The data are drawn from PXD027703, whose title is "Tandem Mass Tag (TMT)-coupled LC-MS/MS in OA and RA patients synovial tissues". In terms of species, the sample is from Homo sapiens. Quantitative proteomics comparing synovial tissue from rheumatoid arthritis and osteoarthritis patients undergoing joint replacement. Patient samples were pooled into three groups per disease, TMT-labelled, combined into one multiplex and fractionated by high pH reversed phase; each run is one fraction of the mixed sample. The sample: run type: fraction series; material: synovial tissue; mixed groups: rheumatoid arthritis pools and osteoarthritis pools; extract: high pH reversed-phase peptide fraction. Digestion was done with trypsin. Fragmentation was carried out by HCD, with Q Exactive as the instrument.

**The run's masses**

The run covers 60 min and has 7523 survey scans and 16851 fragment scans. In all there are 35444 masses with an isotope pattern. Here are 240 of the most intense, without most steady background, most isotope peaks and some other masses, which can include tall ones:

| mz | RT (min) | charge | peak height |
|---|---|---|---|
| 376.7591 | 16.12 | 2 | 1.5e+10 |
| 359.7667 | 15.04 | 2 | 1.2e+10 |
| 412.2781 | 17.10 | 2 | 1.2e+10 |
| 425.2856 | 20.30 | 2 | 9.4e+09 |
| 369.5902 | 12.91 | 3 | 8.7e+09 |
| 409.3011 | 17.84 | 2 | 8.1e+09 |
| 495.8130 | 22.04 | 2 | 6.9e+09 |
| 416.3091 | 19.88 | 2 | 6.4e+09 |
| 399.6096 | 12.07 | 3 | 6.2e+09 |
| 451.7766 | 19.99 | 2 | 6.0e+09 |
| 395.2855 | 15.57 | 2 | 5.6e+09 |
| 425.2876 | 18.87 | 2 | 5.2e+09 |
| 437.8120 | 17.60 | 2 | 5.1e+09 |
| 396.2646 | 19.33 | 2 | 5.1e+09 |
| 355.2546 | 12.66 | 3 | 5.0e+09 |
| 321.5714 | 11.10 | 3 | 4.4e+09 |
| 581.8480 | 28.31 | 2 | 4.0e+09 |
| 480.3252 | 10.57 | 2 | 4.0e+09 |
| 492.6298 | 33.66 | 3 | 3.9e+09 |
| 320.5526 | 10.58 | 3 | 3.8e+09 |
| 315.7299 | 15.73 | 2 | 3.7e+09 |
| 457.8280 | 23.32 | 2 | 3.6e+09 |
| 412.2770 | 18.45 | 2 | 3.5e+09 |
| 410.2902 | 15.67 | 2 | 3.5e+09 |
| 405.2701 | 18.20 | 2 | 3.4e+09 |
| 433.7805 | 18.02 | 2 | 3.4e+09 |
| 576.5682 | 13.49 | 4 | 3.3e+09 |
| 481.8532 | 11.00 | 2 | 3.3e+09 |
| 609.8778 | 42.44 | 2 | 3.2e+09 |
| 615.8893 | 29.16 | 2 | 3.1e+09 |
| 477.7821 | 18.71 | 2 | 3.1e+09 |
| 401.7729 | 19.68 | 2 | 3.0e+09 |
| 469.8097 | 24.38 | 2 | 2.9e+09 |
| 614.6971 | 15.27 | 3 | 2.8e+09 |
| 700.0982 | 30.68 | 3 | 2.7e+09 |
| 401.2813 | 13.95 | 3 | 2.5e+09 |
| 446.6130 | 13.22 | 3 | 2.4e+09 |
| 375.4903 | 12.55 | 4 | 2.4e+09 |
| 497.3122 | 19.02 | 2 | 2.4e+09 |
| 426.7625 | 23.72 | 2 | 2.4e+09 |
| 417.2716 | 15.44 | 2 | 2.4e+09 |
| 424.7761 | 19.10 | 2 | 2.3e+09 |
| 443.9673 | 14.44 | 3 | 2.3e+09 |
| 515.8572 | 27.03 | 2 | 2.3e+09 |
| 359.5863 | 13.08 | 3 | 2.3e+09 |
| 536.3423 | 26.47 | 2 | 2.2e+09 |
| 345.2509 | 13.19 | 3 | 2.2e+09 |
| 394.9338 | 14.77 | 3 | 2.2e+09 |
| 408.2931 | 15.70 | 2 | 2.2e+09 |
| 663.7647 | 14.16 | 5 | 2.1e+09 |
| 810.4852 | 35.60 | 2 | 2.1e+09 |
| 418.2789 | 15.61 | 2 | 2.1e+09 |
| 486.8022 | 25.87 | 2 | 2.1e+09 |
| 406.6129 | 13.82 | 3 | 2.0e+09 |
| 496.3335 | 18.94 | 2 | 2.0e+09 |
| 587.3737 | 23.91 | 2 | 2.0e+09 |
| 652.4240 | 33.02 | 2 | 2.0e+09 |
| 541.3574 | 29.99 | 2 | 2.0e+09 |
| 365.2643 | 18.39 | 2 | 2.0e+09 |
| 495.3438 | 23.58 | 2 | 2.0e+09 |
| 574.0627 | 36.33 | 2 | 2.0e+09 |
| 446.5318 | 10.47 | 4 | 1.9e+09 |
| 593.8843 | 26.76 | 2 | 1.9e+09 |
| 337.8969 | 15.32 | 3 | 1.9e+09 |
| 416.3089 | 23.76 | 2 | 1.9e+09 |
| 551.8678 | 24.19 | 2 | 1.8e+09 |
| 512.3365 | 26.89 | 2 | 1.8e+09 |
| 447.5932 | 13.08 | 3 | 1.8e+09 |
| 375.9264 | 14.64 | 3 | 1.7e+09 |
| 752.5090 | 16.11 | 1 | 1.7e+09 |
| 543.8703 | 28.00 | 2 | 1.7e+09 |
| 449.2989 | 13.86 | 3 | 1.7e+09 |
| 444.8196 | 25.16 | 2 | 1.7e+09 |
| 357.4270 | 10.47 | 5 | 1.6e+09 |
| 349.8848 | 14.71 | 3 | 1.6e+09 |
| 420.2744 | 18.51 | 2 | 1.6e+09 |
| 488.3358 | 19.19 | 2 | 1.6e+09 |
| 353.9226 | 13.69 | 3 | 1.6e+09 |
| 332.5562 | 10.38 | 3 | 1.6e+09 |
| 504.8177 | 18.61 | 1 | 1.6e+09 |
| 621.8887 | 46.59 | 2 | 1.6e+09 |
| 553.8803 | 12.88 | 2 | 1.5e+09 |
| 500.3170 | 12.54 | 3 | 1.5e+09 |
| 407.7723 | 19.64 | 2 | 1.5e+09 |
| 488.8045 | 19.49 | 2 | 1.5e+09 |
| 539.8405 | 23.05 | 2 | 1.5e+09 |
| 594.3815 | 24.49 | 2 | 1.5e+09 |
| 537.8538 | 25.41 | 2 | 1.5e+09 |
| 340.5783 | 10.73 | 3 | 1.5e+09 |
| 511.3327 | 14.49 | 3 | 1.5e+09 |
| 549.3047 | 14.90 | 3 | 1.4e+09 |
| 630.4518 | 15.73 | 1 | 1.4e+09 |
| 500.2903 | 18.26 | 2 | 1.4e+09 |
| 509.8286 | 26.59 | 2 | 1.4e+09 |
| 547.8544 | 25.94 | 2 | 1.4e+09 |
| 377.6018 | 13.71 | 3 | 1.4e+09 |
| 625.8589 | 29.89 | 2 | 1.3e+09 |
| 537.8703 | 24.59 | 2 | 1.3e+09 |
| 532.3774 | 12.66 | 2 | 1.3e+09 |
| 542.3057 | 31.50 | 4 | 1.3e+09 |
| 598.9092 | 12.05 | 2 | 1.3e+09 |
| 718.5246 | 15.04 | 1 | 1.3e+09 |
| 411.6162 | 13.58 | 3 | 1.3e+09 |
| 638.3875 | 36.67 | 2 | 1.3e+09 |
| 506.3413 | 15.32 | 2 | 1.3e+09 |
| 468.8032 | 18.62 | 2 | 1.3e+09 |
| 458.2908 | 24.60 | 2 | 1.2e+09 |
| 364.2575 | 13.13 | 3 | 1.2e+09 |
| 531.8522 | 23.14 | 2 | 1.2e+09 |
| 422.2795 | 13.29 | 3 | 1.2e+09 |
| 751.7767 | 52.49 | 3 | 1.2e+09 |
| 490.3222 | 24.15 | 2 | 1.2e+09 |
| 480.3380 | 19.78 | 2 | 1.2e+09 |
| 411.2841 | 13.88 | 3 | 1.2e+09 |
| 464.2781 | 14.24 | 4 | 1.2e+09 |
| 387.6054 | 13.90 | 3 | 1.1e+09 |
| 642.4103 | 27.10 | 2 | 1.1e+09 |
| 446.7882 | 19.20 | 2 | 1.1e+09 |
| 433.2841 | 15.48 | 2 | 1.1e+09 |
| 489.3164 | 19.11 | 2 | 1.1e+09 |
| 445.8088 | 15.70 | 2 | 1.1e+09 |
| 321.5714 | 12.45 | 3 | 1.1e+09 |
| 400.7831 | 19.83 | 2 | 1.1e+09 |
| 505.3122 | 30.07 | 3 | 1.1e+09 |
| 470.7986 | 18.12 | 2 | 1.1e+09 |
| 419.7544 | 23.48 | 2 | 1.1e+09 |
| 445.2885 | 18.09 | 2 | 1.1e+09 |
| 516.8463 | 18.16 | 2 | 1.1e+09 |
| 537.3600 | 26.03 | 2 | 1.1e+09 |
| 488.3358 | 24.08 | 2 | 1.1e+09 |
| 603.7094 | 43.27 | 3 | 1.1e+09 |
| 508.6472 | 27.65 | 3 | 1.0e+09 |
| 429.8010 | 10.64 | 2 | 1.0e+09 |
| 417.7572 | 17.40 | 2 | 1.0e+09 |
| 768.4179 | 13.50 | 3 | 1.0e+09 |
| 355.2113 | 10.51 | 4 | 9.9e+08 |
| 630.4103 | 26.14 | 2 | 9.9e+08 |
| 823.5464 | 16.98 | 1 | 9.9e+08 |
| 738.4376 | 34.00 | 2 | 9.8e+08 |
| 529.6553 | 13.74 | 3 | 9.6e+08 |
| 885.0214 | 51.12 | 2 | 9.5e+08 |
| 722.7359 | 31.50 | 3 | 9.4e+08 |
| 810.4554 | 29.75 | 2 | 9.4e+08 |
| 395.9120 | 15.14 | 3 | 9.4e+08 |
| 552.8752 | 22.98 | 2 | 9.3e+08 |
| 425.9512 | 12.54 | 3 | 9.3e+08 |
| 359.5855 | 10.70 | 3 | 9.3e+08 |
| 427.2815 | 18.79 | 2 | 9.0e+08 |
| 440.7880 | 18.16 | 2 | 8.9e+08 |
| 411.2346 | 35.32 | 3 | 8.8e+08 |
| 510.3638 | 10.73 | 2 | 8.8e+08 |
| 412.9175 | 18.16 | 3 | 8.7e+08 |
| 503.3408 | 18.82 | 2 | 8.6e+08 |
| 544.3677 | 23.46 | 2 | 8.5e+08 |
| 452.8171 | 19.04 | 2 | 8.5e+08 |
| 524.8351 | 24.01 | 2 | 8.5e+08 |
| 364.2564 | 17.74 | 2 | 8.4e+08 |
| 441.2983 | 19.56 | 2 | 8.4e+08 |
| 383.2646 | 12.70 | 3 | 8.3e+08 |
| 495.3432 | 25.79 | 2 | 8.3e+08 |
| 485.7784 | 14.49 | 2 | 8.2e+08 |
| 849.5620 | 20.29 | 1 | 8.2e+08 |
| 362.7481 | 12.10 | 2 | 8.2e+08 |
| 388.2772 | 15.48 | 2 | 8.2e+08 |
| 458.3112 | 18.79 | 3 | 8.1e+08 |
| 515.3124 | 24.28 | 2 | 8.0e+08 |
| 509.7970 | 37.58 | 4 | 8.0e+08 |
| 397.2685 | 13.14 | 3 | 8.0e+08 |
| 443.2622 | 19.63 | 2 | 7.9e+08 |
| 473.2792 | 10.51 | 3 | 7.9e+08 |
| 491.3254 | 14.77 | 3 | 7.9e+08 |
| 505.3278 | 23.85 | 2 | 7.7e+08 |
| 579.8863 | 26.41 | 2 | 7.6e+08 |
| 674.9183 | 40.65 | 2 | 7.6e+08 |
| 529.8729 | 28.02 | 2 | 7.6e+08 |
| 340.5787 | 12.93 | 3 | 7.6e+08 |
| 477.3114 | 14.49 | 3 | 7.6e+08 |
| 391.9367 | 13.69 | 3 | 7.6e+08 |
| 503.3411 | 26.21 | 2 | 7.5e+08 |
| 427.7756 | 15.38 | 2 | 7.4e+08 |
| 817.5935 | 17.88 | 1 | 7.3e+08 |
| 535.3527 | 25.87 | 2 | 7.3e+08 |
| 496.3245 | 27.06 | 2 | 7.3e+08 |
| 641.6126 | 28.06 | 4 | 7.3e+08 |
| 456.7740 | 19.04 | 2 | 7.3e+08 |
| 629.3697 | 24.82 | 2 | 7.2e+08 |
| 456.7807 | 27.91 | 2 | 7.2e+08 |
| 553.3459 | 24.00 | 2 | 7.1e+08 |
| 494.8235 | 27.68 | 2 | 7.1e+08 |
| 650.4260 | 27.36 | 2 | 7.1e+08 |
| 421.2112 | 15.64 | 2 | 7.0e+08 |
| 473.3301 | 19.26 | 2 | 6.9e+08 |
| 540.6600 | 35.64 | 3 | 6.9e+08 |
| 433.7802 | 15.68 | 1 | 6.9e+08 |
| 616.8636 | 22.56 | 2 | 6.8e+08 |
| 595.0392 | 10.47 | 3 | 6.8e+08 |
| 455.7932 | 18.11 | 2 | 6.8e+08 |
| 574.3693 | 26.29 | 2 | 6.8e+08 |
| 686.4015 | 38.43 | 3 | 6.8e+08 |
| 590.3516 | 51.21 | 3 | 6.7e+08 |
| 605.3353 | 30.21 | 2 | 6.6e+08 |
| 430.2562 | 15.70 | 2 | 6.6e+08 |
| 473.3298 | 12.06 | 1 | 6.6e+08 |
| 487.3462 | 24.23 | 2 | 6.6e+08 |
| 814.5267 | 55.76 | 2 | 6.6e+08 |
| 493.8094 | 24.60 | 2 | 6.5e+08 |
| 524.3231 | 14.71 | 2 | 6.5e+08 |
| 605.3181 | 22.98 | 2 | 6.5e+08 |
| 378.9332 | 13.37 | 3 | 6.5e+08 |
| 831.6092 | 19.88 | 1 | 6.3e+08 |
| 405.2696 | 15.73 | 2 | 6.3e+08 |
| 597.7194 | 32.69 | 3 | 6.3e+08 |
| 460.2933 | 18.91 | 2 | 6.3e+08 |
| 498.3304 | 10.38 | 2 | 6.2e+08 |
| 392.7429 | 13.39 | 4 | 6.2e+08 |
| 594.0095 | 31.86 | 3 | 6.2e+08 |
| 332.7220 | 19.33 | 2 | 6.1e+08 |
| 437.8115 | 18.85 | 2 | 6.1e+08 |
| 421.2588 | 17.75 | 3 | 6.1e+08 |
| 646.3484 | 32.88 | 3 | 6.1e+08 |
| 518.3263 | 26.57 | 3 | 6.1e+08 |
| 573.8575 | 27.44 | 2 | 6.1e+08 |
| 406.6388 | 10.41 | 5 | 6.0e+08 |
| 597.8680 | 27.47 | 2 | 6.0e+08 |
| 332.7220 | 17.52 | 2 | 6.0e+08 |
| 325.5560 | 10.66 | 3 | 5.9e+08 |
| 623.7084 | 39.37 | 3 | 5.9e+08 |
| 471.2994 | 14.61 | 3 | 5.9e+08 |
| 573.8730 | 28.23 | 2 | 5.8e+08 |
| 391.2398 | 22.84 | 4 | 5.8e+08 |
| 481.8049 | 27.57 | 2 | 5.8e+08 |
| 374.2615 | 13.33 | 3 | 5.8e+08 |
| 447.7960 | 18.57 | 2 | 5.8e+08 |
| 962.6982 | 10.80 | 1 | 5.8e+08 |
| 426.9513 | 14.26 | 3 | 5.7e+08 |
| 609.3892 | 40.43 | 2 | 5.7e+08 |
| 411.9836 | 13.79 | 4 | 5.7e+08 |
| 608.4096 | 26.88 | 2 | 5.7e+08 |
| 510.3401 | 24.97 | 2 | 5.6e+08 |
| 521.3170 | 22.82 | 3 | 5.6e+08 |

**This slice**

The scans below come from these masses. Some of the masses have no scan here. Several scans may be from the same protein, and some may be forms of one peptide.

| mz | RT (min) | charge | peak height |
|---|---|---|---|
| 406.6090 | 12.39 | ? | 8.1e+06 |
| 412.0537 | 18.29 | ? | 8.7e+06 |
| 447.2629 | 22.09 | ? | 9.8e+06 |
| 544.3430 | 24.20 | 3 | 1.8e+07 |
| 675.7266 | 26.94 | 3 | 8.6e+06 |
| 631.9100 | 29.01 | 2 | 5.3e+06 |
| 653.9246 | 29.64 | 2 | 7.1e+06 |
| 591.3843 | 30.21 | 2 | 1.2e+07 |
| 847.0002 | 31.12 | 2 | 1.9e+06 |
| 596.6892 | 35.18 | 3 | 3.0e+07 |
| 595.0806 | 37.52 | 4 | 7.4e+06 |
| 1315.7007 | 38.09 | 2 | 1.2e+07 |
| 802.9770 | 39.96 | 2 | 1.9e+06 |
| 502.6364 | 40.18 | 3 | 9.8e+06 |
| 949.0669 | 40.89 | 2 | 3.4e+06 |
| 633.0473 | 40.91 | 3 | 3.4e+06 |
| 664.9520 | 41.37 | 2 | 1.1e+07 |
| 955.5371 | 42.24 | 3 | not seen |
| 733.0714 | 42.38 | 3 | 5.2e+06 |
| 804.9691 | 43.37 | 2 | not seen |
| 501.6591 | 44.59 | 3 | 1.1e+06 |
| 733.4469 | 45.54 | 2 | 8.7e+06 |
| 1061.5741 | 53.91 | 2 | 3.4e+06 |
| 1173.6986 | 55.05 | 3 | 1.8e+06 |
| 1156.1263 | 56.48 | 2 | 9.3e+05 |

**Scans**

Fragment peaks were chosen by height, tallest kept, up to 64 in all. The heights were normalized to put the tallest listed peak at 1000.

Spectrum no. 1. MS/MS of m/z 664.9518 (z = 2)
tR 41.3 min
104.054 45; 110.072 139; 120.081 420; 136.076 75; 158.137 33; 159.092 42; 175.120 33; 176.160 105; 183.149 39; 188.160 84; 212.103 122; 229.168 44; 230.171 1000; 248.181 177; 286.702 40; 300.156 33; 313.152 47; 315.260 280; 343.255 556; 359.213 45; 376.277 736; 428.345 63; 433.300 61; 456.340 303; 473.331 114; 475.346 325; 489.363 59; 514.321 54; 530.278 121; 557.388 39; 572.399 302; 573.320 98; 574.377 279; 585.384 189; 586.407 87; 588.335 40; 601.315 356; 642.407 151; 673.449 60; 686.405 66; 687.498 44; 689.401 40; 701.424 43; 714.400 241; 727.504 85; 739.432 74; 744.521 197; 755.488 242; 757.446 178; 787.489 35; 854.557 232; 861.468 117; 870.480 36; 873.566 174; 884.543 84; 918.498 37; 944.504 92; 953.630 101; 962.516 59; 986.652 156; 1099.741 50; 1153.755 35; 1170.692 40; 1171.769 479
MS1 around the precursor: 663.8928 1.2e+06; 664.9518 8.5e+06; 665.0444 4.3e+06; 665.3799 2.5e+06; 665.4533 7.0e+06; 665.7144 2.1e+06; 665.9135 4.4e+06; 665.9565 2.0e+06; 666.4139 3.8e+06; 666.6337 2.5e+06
Ions assigned: 376.277: y1; 475.346: y2; 687.498: y4; 744.521: y5; 873.566: y6; 986.652: y7; 343.255: b1; 456.340: b2; 585.384: b3; 642.407: b4; 755.488: b5; 854.557: b6; 953.630: b7; 315.260: a1; 428.345: a2; 557.388: a3; 300.156: internal IEG; 230.171: tag ion
Sequence: [+229.1629]-LIEGLVVK[+229.1629]
Match probability: 0.99
Source protein: Titin (TTN, Q8WZ42)

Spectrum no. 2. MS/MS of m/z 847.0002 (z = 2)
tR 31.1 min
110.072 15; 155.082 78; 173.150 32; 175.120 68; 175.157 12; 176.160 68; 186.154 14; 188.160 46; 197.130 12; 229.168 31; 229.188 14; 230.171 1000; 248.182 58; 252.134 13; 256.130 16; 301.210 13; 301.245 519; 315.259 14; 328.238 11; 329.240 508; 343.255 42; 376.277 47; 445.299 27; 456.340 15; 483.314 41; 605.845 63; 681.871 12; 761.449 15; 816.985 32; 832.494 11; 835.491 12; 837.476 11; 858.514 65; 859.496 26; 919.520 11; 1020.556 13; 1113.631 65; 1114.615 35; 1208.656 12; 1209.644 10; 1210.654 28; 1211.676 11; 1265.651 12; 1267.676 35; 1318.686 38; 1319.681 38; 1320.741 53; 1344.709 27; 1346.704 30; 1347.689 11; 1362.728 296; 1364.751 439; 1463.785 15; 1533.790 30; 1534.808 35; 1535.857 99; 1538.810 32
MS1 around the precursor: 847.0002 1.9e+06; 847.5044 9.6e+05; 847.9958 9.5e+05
Ions assigned: 175.120: y1; 761.449: y7; 858.514: y8; 1113.631: y11; 605.845: y12^2; 1364.751: y14; 329.240: b1; 483.314: b3; 835.491: b7; 301.245: a1; 155.082: internal PG; 197.130: internal PV; 252.134: internal PGP; 256.130: internal PGT; 230.171: tag ion
Sequence: [+229.1629]-VPGPPGTPVVTLSSR
Match probability: 0.99
Source protein: Titin (TTN, Q8WZ42)

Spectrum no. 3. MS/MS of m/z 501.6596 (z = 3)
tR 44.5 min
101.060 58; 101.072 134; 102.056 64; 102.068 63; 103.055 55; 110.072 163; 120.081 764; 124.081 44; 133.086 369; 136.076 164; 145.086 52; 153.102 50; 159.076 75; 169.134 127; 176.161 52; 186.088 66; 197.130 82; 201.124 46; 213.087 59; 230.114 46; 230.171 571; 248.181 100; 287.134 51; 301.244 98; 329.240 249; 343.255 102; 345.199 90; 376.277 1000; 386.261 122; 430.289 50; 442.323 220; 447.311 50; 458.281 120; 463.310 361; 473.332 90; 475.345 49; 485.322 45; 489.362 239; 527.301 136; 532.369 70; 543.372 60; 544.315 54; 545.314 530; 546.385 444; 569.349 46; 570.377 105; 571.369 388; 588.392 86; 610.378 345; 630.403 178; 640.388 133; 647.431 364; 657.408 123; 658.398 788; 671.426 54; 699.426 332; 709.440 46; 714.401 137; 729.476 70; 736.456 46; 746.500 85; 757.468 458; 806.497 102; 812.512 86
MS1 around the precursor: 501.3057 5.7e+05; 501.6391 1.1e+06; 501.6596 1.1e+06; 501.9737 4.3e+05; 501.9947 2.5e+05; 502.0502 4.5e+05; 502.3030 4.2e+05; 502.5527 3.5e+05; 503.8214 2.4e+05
Ions assigned: 376.277: y1; 489.362: y2; 546.385: y3; 647.431: y4; 746.500: y5; 345.199: b1; 458.281: b2; 545.314: b3; 658.398: b4; 757.468: b5; 630.403: y4-NH3; 729.476: y5-NH3; 527.301: b3-H2O; 640.388: b4-H2O; 430.289: a2; 159.076: internal TG; 201.124: internal LS; 230.171: tag ion
Sequence: [+229.1629]-DLSLVVTGLK[+229.1629]
Match probability: 0.99
Source protein: Titin (TTN, Q8WZ42)

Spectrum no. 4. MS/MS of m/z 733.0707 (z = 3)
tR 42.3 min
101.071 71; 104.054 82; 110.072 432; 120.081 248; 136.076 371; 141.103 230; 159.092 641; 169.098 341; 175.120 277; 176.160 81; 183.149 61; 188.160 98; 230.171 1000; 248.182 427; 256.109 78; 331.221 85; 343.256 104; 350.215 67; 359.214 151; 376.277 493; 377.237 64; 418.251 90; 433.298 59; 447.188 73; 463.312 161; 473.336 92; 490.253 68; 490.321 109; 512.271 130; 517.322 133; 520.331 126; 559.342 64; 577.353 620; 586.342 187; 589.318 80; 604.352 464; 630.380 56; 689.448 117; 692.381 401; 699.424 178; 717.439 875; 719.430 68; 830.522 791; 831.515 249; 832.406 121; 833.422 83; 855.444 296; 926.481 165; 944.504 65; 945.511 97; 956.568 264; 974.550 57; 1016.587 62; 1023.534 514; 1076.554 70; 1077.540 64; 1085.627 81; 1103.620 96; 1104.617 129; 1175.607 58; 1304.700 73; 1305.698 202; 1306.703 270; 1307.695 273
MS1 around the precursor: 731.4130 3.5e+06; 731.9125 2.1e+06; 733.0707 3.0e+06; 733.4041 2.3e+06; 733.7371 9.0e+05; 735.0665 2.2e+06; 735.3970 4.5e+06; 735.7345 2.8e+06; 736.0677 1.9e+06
Ions assigned: 376.277: y1; 463.312: y2; 520.331: y3; 577.353: y4; 692.381: y5; 855.444: y6; 926.481: y7; 1023.534: y8; 512.271: y8^2; 418.251: b2; 517.322: b3; 604.352: b4; 717.439: b5; 830.522: b6; 559.342: y4-H2O; 1076.554: y9-H2O; 1077.540: y9-NH3; 586.342: b4-H2O; 699.424: b5-H2O; 1085.627: b8-H2O; 141.103: internal AP-CO; 169.098: internal AP; 447.188: internal PAYD; 136.076: immonium Y; 159.092: immonium W; 230.171: tag ion
Sequence: [+229.1629]-STVSLIWSAPAYDGGSK[+229.1629]
Match probability: 0.99
Source protein: Titin (TTN, Q8WZ42)

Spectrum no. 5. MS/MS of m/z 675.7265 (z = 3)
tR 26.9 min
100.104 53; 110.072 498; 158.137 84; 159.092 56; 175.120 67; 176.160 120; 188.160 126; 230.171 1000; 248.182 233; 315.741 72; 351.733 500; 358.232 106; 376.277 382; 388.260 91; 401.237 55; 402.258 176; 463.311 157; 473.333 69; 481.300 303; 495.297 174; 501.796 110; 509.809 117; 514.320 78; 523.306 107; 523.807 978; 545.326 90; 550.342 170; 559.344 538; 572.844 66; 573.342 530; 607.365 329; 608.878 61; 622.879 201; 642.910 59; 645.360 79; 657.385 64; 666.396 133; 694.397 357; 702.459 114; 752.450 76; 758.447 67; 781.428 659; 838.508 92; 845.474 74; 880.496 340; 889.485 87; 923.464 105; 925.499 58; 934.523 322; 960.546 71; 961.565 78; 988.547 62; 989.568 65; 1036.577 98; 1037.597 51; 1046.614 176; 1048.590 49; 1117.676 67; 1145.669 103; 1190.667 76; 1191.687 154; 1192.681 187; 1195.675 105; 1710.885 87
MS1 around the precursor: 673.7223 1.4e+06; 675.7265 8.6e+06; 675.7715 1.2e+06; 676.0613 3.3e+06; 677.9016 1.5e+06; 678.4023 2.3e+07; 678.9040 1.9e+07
Ions assigned: 376.277: y1; 463.311: y2; 550.342: y3; 607.365: y4; 694.397: y5; 781.428: y6; 880.496: y7; 1036.577: y9; 702.459: b2; 351.733: b2^2; 402.258: b3^2; 495.297: b4^2; 1046.614: b5; 523.807: b5^2; 1145.669: b6; 573.342: b6^2; 622.879: b7^2; 666.396: b8^2; 961.565: y8-H2O; 657.385: b8-H2O^2; 1117.676: a6; 159.092: immonium W; 230.171: tag ion
Sequence: [+229.1629]-K[+229.1629]DTWGVVSSGSSK[+229.1629]
Match probability: 0.99
Source protein: Titin (TTN, Q8WZ42)

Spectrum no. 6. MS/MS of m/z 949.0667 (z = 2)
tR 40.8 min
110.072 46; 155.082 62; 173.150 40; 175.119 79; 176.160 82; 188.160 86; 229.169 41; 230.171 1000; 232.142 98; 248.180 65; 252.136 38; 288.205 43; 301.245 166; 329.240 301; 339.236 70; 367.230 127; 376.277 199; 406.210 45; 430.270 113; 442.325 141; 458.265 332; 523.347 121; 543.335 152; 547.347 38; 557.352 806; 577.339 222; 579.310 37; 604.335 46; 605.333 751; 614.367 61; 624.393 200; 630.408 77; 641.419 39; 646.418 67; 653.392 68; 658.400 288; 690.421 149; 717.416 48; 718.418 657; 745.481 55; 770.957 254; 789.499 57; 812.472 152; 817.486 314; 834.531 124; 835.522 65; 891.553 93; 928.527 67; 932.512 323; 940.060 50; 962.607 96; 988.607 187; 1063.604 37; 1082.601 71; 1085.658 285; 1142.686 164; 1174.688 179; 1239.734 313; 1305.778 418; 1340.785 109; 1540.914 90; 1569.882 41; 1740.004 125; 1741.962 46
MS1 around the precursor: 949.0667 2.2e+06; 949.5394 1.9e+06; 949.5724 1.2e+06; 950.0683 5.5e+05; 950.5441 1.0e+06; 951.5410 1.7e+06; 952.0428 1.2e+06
Ions assigned: 376.277: y1; 523.347: y2; 624.393: y3; 834.531: y5; 891.553: y6; 988.607: y7; 1085.658: y8; 543.335: y8^2; 1142.686: y9; 1239.734: y10; 1340.785: y11; 329.240: b1; 442.325: b2; 557.352: b3; 658.400: b4; 812.472: b6; 1063.604: b9; 301.245: a1; 630.408: a4; 940.060: precursor-H2O^2; 252.136: internal PGP; 406.210: internal PGPPG; 230.171: tag ion
Sequence: [+229.1629]-VLDTPGPPGPITFK[+229.1629]
Match probability: 0.99
Source protein: Titin (TTN, Q8WZ42)

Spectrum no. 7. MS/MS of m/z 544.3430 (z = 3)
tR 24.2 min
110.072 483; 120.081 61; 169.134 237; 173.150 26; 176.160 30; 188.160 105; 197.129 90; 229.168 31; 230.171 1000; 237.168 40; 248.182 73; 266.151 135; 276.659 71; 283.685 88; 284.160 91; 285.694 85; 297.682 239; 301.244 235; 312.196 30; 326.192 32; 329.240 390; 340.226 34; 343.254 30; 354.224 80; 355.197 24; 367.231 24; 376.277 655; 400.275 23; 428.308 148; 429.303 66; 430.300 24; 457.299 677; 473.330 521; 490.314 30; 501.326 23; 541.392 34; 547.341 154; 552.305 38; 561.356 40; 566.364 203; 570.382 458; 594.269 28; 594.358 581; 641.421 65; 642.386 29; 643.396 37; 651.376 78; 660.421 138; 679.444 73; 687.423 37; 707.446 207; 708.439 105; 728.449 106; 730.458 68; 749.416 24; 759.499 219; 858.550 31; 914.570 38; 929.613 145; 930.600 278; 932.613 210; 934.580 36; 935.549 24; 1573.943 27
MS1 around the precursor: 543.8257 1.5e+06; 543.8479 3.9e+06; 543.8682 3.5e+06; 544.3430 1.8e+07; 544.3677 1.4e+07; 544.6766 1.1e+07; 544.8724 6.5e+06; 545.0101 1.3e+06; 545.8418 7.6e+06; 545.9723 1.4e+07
Ions assigned: 376.277: y1; 473.330: y2; 237.168: y2^2; 570.382: y3; 285.694: y3^2; 641.421: y4; 728.449: y5; 329.240: b1; 457.299: b2; 594.358: b3; 297.682: b3^2; 707.446: b4; 354.224: b4^2; 301.244: a1; 429.303: a2; 566.364: a3; 679.444: a4; 169.134: internal PV-CO; 197.129: internal PV; 266.151: internal APP; 284.160: internal PVS; 355.197: internal PVSA; 110.072: immonium H; 230.171: tag ion
Sequence: [+229.1629]-VQHLPVSAPPK[+229.1629]
Match probability: 0.99
Source protein: Titin (TTN, Q8WZ42)

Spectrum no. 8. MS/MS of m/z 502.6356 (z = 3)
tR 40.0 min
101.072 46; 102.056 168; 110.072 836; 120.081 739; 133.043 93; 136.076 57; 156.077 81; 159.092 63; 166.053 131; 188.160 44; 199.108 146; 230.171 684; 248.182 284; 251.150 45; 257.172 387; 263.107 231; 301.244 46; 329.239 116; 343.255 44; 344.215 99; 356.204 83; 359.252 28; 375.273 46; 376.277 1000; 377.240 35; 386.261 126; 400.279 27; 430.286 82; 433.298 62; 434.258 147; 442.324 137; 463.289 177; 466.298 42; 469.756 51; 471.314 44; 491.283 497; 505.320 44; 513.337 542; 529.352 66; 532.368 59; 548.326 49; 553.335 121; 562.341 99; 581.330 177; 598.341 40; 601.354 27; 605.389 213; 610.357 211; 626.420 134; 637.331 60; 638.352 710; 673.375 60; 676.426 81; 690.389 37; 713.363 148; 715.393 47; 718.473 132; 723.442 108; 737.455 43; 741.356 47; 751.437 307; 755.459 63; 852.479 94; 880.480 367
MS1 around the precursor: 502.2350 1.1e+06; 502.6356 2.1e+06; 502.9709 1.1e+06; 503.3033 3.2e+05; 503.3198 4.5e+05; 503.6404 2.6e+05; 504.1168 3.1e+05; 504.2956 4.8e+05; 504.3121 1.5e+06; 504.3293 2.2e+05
Ions assigned: 376.277: y1; 513.337: y2; 257.172: y2^2; 626.420: y3; 755.459: y4; 610.357: y8^2; 344.215: b2; 491.283: b3; 638.352: b4; 751.437: b5; 880.480: b6; 359.252: y1-NH3; 737.455: y4-H2O; 601.354: y8-H2O^2; 463.289: a3; 723.442: a5; 852.479: a6; 251.150: internal IH; 102.056: immonium E; 110.072: immonium H; 120.081: immonium F; 230.171: tag ion
Sequence: [+229.1629]-GGFFLEIHK[+229.1629]
Match probability: 0.99
Source protein: Titin (TTN, Q8WZ42)

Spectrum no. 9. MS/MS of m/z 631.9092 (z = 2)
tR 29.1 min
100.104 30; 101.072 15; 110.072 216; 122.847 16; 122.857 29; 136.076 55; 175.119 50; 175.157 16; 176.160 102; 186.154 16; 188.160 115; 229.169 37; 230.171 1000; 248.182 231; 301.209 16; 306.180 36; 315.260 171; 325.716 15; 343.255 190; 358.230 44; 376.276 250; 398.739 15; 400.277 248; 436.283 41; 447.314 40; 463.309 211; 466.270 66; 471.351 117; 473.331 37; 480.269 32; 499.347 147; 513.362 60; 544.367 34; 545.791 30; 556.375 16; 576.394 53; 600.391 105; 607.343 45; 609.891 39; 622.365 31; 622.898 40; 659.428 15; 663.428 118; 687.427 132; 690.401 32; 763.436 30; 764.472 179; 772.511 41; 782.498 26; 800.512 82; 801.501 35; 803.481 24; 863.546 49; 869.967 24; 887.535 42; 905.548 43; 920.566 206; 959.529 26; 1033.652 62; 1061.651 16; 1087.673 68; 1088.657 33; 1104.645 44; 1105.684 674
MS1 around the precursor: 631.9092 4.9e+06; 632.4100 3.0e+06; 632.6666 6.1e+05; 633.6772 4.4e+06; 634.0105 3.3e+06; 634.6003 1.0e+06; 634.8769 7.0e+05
Ions assigned: 376.276: y1; 463.309: y2; 576.394: y3; 663.428: y4; 764.472: y5; 863.546: y6; 920.566: y7; 343.255: b1; 400.277: b2; 499.347: b3; 600.391: b4; 687.427: b5; 800.512: b6; 887.535: b7; 782.498: b6-H2O; 315.260: a1; 471.351: a3; 659.428: a5; 772.511: a6; 622.898: precursor-H2O^2; 230.171: tag ion
Sequence: [+229.1629]-LGVTSISK[+229.1629]
Match probability: 0.99
Source protein: Titin (TTN, Q8WZ42)

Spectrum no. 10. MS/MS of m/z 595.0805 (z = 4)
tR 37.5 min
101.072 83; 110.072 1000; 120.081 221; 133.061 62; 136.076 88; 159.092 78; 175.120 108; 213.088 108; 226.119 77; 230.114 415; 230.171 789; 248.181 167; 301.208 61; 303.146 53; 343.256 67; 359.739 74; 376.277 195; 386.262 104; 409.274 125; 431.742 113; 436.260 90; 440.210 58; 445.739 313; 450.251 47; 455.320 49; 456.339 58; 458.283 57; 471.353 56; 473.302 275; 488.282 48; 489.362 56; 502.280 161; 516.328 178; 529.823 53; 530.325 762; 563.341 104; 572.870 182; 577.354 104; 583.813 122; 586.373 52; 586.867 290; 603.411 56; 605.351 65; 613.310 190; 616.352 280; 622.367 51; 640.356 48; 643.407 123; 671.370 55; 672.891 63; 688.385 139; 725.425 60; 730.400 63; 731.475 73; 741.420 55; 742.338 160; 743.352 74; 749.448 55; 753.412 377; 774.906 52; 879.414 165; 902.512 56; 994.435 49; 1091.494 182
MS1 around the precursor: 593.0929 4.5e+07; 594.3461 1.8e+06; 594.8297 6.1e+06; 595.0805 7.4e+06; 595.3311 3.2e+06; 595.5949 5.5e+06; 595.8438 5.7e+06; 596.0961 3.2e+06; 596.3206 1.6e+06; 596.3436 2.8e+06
Ions assigned: 175.120: y1; 450.251: y3; 613.310: y4; 879.414: y6; 440.210: y6^2; 994.435: y7; 1091.494: y8; 359.739: b2^2; 409.274: b3^2; 473.302: b4^2; 530.325: b5^2; 586.867: b6^2; 643.407: b7^2; 749.448: b9^2; 213.088: internal PD; 101.072: immonium Q; 110.072: immonium H; 120.081: immonium F; 136.076: immonium Y; 230.171: tag ion
Sequence: [+229.1629]-MK[+229.1629]VQNLLPDHEYQFR selected as M+1
Match probability: 0.99
Source protein: Titin (TTN, Q8WZ42)

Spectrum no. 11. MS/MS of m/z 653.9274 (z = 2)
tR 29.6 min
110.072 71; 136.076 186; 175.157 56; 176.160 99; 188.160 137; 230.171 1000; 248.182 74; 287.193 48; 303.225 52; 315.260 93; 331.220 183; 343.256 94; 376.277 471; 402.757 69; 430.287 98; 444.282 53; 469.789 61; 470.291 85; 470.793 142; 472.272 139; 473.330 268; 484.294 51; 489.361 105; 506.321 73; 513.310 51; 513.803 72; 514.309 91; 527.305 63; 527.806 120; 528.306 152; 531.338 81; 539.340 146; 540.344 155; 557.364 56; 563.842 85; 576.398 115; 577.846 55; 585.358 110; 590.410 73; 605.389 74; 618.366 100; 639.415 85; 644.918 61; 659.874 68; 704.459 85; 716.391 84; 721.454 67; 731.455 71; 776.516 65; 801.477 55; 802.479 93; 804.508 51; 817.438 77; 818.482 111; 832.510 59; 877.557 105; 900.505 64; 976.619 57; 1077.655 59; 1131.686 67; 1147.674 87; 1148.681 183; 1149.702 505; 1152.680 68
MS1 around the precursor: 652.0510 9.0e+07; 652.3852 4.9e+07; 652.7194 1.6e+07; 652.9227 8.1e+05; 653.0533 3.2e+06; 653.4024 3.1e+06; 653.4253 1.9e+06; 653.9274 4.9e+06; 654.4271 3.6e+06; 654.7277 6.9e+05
Ions assigned: 376.277: y1; 489.361: y2; 576.398: y3; 776.516: y5; 877.557: y6; 976.619: y7; 331.220: b1; 430.287: b2; 531.338: b3; 618.366: b4; 731.455: b5; 818.482: b6; 303.225: a1; 644.918: precursor-H2O^2; 230.171: tag ion
Sequence: [+229.1629]-TVTSLSIK[+229.1629]
Match probability: 0.90
Source protein: Titin (TTN, Q8WZ42)
Likely interfering peptide: [+229.1629]-GGQIMTLK[+229.1629], 2+, precursor 653.40. Ions: 472.272: b3; 585.358: b4; 590.410: y3; 721.454: y4

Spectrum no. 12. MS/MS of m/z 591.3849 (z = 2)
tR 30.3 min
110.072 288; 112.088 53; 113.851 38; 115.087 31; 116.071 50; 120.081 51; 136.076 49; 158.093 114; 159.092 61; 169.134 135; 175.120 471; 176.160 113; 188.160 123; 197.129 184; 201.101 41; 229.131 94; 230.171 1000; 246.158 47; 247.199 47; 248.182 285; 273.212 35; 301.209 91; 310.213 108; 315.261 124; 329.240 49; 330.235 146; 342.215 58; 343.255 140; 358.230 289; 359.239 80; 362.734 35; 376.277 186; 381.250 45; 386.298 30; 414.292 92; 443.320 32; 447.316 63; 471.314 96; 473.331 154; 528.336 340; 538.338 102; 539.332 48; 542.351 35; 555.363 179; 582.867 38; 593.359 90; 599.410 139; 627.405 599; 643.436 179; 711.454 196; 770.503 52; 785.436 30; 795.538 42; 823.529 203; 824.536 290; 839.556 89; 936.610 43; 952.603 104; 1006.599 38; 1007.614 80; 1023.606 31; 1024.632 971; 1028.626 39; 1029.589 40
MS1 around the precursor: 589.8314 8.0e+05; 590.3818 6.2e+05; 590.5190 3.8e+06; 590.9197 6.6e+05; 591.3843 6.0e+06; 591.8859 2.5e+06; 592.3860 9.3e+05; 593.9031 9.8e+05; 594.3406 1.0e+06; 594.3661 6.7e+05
Ions assigned: 175.120: y1; 246.158: y2; 359.239: y3; 555.363: y5; 711.454: y7; 824.536: y8; 358.230: b1; 471.314: b2; 528.336: b3; 627.405: b4; 823.529: b6; 936.610: b7; 158.093: y1-NH3; 229.131: y2-NH3; 342.215: y3-NH3; 538.338: y5-NH3; 330.235: a1; 443.320: a2; 599.410: a4; 582.867: precursor-NH3^2; 310.213: internal PVI; 381.250: internal PVIA; 112.088: immonium R-NH3; 230.171: tag ion
Sequence: [+229.1629]-QLGVPVIAR
Match probability: 0.99
Source protein: Titin (TTN, Q8WZ42)

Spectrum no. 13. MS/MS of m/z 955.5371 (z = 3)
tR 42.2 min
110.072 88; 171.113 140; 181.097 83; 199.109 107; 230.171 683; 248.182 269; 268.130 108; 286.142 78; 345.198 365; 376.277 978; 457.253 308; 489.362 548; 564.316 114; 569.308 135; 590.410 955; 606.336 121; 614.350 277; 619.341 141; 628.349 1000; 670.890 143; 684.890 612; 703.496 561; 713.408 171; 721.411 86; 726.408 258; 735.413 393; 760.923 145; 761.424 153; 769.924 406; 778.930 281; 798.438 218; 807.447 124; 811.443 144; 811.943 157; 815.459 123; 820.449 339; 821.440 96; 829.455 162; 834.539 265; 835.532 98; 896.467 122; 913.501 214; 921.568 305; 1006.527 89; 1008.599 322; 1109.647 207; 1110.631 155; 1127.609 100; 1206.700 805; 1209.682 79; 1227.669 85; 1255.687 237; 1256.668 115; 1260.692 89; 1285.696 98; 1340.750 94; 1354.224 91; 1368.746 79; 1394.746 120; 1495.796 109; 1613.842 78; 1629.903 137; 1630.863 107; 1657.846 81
Ions assigned: 376.277: y1; 489.362: y2; 590.410: y3; 703.496: y4; 834.539: y5; 921.568: y6; 1008.599: y7; 1109.647: y8; 1206.700: y9; 345.198: b1; 913.501: b6; 457.253: b6^2; 564.316: b8^2; 1255.687: b9; 628.349: b9^2; 684.890: b10^2; 735.413: b11^2; 778.930: b12^2; 829.455: b13^2; 896.467: b6-NH3; 619.341: b9-H2O^2; 726.408: b11-H2O^2; 769.924: b12-H2O^2; 820.449: b13-H2O^2; 1006.527: b17-H2O^2; 171.113: internal TP-CO; 181.097: internal TP-H2O; 199.109: internal TP; 268.130: internal STP-H2O; 286.142: internal STP; 230.171: tag ion
Sequence: [+229.1629]-DIRPSDITQITSTPTSSMLTIK[+229.1629] selected as M+1
Match probability: 0.99
Source protein: Titin (TTN, Q8WZ42)

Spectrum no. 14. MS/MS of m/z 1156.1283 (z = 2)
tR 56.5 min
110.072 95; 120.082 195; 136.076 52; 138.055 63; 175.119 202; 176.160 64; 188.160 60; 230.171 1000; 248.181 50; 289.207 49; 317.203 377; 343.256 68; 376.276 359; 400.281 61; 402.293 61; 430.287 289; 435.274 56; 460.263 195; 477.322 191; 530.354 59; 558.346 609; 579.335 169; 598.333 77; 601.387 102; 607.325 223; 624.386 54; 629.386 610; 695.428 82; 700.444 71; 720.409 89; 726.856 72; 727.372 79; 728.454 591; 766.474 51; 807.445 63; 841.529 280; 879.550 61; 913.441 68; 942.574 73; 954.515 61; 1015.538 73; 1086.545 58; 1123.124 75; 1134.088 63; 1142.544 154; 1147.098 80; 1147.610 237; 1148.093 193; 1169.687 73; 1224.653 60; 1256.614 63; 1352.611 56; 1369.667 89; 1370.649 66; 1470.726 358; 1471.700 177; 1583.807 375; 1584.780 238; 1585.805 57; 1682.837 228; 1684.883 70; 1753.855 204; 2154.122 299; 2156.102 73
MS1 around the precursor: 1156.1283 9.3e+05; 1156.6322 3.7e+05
Ions assigned: 175.119: y1; 435.274: y3; 598.333: y4; 727.372: y5; 913.441: y7; 1142.544: y9; 1369.667: y11; 1470.726: y12; 1583.807: y13; 317.203: b1; 430.287: b2; 558.346: b3; 629.386: b4; 728.454: b5; 841.529: b6; 942.574: b7; 1169.687: b9; 726.856: y12-H2O^2; 289.207: a1; 402.293: a2; 530.354: a3; 601.387: a4; 1147.610: precursor-NH3^2; 120.082: immonium F; 136.076: immonium Y; 230.171: tag ion
Sequence: [+229.1629]-SLQAVITNLTQGEEYLFR
Match probability: 0.99
Source protein: Titin (TTN, Q8WZ42)

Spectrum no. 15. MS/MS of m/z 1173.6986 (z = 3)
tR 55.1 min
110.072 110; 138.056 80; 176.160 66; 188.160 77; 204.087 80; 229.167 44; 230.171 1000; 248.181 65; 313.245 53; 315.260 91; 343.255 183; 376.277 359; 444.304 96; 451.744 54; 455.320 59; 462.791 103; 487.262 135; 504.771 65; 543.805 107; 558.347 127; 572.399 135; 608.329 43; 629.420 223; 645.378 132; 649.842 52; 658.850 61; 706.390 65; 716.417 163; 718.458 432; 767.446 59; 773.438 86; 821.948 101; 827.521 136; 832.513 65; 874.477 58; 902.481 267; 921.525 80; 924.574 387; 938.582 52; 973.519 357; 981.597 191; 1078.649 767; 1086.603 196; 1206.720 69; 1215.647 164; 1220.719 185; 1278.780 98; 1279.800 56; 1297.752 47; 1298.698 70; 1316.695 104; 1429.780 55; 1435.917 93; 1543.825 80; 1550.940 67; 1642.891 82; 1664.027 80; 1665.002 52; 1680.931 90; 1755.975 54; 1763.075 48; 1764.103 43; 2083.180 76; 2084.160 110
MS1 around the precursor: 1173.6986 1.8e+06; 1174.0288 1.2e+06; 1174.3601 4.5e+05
Ions assigned: 376.277: y1; 572.399: y3; 629.420: y4; 827.521: y6; 924.574: y7; 462.791: y7^2; 981.597: y8; 1078.649: y9; 1435.917: y10; 718.458: y10^2; 1550.940: y11; 1664.027: y12; 832.513: y12^2; 1763.075: y13; 938.582: y14^2; 343.255: b1; 444.304: b2; 558.347: b3; 645.378: b4; 716.417: b5; 773.438: b6; 902.481: b7; 973.519: b8; 1086.603: b9; 1215.647: b10; 1316.695: b11; 1429.780: b12; 1543.825: b13; 1642.891: b14; 1755.975: b15; 1220.719: b19^2; 1297.752: b21^2; 315.260: a1; 455.320: internal K[+229.1629]P; 230.171: tag ion
Sequence: [+229.1629]-LTNSAGEAIETLNVIVLDK[+229.1629]PGPPTGPVK[+229.1629] selected as M+1
Match probability: 0.90
Source protein: Titin (TTN, Q8WZ42)

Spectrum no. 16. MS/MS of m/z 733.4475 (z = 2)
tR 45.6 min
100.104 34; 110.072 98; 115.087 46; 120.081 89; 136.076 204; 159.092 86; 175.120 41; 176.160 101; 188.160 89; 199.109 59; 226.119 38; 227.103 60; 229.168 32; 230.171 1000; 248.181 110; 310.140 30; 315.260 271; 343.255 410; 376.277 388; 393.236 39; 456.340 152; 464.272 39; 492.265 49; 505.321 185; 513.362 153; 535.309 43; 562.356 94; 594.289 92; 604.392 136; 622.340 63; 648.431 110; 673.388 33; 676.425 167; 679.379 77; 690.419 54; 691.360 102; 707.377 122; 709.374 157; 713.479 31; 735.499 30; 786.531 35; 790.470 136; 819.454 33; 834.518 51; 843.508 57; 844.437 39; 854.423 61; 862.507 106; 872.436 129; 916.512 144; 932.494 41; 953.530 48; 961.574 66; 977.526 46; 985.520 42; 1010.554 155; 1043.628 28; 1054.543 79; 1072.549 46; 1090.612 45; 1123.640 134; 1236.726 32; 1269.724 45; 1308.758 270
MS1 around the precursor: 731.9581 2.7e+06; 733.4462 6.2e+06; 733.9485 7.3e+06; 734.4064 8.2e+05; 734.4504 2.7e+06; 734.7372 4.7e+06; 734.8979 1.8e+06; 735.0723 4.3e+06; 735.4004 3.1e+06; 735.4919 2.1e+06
Ions assigned: 376.277: y1; 505.321: y2; 604.392: y3; 790.470: y4; 953.530: y5; 1010.554: y6; 1123.640: y7; 343.255: b1; 456.340: b2; 513.362: b3; 676.425: b4; 862.507: b5; 961.574: b6; 1090.612: b7; 315.260: a1; 648.431: a4; 136.076: immonium Y; 159.092: immonium W; 230.171: tag ion
Sequence: [+229.1629]-IIGYWVEK[+229.1629]
Match probability: 0.99
Source protein: Titin (TTN, Q8WZ42)

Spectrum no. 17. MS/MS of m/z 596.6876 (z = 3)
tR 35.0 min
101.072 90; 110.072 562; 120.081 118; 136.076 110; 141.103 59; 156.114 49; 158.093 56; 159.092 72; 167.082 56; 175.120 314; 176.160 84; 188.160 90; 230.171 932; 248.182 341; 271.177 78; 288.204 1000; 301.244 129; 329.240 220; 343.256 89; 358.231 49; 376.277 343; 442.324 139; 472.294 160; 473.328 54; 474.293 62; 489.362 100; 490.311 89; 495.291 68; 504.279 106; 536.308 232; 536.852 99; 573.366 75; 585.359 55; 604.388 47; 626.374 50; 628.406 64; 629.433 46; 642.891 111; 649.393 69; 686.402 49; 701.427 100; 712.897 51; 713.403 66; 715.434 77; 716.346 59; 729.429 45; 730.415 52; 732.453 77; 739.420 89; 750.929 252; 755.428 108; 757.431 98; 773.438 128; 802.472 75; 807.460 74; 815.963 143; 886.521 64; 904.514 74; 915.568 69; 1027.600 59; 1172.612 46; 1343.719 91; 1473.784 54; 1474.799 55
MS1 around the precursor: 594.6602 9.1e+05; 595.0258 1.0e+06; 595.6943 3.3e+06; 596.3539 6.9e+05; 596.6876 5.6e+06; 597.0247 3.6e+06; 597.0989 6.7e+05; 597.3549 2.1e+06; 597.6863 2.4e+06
Ions assigned: 175.120: y1; 288.204: y2; 504.279: y4; 730.415: y10^2; 329.240: b1; 442.324: b2; 628.406: b3; 715.434: b4; 536.852: b5^2; 642.891: b7^2; 750.929: b9^2; 158.093: y1-NH3; 271.177: y2-NH3; 301.244: a1; 159.092: immonium W; 230.171: tag ion
Sequence: [+229.1629]-VLWSK[+229.1629]PDTDLR
Match probability: 0.99
Source protein: Titin (TTN, Q8WZ42)

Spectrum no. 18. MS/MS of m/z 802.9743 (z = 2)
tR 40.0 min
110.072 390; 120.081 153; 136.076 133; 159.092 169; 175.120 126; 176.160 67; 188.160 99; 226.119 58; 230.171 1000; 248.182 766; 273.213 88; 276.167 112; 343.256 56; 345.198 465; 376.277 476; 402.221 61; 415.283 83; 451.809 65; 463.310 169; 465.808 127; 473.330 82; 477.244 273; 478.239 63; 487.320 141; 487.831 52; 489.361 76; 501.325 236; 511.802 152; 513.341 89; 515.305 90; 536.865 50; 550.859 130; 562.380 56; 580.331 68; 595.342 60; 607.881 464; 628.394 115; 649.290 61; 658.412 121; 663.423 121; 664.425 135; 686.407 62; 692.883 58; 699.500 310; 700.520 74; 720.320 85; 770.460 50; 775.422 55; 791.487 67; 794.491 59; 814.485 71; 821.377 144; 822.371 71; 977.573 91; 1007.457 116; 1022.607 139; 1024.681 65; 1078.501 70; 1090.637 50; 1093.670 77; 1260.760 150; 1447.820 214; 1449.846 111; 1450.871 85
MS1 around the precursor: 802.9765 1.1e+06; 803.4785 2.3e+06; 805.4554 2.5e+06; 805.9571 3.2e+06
Ions assigned: 376.277: y1; 463.310: y2; 562.380: y3; 663.423: y4; 791.487: y5; 977.573: y6; 1260.760: y9; 345.198: b1; 402.221: b2; 515.305: b3; 628.394: b4; 159.092: immonium W; 230.171: tag ion
Sequence: [+229.1629]-N[+0.9840]GILWQTVSK[+229.1629]
Match probability: 0.99
Source protein: Titin (TTN, Q8WZ42)

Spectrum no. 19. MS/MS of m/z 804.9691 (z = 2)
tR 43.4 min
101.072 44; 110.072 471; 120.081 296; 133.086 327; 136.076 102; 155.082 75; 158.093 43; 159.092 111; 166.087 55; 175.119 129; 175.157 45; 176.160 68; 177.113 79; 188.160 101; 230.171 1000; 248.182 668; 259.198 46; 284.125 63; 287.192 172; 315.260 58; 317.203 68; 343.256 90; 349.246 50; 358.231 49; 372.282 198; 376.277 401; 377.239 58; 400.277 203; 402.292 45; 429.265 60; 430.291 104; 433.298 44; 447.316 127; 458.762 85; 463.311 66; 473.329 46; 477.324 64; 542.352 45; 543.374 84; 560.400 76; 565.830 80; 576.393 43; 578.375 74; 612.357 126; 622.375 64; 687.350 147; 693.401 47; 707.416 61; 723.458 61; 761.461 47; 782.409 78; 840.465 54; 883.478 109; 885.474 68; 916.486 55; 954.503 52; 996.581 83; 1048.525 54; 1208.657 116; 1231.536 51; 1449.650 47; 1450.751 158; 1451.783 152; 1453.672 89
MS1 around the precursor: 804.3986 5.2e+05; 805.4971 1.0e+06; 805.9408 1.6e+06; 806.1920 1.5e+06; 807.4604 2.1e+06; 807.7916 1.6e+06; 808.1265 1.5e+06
Ions assigned: 376.277: y1; 447.316: y2; 560.400: y3; 723.458: y4; 996.581: y6; 1208.657: y8; 287.192: b1; 400.277: b2; 612.357: b4; 885.474: b6; 1048.525: b7; 430.291: y2-NH3; 543.374: y3-NH3; 259.198: a1; 372.282: a2; 136.076: immonium Y; 230.171: tag ion
Sequence: [+229.1629]-GLPDLC[+57.0215]YLAK[+229.1629] selected as M+1
Match probability: 0.99
Source protein: Titin (TTN, Q8WZ42)

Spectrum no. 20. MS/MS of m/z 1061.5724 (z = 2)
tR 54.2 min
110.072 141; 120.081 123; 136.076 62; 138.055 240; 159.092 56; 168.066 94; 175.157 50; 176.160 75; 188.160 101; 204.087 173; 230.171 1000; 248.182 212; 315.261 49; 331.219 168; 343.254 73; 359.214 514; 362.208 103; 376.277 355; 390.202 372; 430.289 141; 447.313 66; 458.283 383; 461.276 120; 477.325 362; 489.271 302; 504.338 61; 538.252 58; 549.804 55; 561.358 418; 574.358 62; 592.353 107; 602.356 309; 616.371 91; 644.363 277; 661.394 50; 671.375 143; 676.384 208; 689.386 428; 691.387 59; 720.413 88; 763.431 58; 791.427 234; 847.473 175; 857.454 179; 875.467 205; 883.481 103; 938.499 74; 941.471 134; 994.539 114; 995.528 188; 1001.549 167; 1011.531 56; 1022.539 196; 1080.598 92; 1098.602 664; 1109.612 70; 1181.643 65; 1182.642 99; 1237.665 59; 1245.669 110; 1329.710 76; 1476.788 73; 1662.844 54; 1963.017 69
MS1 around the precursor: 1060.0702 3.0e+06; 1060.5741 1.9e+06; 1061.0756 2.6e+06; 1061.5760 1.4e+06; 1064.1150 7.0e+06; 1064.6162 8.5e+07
Ions assigned: 376.277: y1; 447.313: y2; 504.338: y3; 561.358: y4; 676.384: y5; 1001.549: y8; 1098.602: y9; 549.804: y9^2; 1245.669: y10; 390.202: b1; 489.271: b2; 602.356: b3; 689.386: b4; 875.467: b5; 1022.539: b6; 430.289: y2-NH3; 1080.598: y9-H2O; 671.375: b4-H2O; 857.454: b5-H2O; 362.208: a1; 461.276: a2; 574.358: a3; 661.394: a4; 847.473: a5; 994.539: a6; 538.252: internal PPLDD; 120.081: immonium F; 159.092: immonium W; 230.171: tag ion
Sequence: [+229.1629]-C[+57.0215]VLSWFPPLDDGGAK[+229.1629] selected as M+2
Match probability: 0.99
Source protein: Titin (TTN, Q8WZ42)

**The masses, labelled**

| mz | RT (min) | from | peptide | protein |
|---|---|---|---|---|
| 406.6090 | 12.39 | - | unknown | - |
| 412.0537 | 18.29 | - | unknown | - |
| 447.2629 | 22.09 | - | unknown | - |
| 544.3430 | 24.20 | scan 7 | [+229.1629]-VQHLPVSAPPK[+229.1629] | TTN |
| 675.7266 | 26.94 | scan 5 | [+229.1629]-K[+229.1629]DTWGVVSSGSSK[+229.1629] | TTN |
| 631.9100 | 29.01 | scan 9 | [+229.1629]-LGVTSISK[+229.1629] | TTN |
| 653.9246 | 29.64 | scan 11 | [+229.1629]-TVTSLSIK[+229.1629] | TTN |
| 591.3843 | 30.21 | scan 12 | [+229.1629]-QLGVPVIAR | TTN |
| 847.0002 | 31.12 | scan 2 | [+229.1629]-VPGPPGTPVVTLSSR | TTN |
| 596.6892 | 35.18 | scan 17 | [+229.1629]-VLWSK[+229.1629]PDTDLR | TTN |
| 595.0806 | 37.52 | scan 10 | [+229.1629]-MK[+229.1629]VQNLLPDHEYQFR selected as M+1 | TTN |
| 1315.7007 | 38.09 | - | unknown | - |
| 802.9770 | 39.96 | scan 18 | [+229.1629]-N[+0.9840]GILWQTVSK[+229.1629] | TTN |
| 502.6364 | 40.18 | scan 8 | [+229.1629]-GGFFLEIHK[+229.1629] | TTN |
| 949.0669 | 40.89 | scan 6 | [+229.1629]-VLDTPGPPGPITFK[+229.1629] | TTN |
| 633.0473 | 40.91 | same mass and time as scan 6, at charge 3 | [+229.1629]-VLDTPGPPGPITFK[+229.1629] | TTN |
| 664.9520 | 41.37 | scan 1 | [+229.1629]-LIEGLVVK[+229.1629] | TTN |
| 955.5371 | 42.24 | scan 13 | [+229.1629]-DIRPSDITQITSTPTSSMLTIK[+229.1629] selected as M+1 | TTN |
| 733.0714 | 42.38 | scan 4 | [+229.1629]-STVSLIWSAPAYDGGSK[+229.1629] | TTN |
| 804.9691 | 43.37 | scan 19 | [+229.1629]-GLPDLC[+57.0215]YLAK[+229.1629] selected as M+1 | TTN |
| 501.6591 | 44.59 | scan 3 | [+229.1629]-DLSLVVTGLK[+229.1629] | TTN |
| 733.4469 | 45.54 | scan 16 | [+229.1629]-IIGYWVEK[+229.1629] | TTN |
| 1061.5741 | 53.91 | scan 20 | [+229.1629]-C[+57.0215]VLSWFPPLDDGGAK[+229.1629] selected as M+2 | TTN |
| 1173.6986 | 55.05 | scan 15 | [+229.1629]-LTNSAGEAIETLNVIVLDK[+229.1629]PGPPTGPVK[+229.1629] selected as M+1 | TTN |
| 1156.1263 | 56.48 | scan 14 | [+229.1629]-SLQAVITNLTQGEEYLFR | TTN |

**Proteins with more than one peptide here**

- Scans 1, 2, 3, 4, 5, 6, 7, 8, 9, 10, 11, 12, 13, 14, 15, 16, 17, 18, 19 and 20: 20 peptides of Titin (TTN, Q8WZ42). These scans cover residues 18443-18450, 18575-18587, 19382-19396, 19782-19791, 20913-20922, 21346-21367, 22228-22237, 22499-22513, 23149-23176, 23267-23281, 24112-24129, 26308-26316, 26375-26382, 27145-27155, 27308-27315, 29372-29385, 29799-29806, 29880-29896, 33636-33646 and 33832-33840 of its 34350 residues.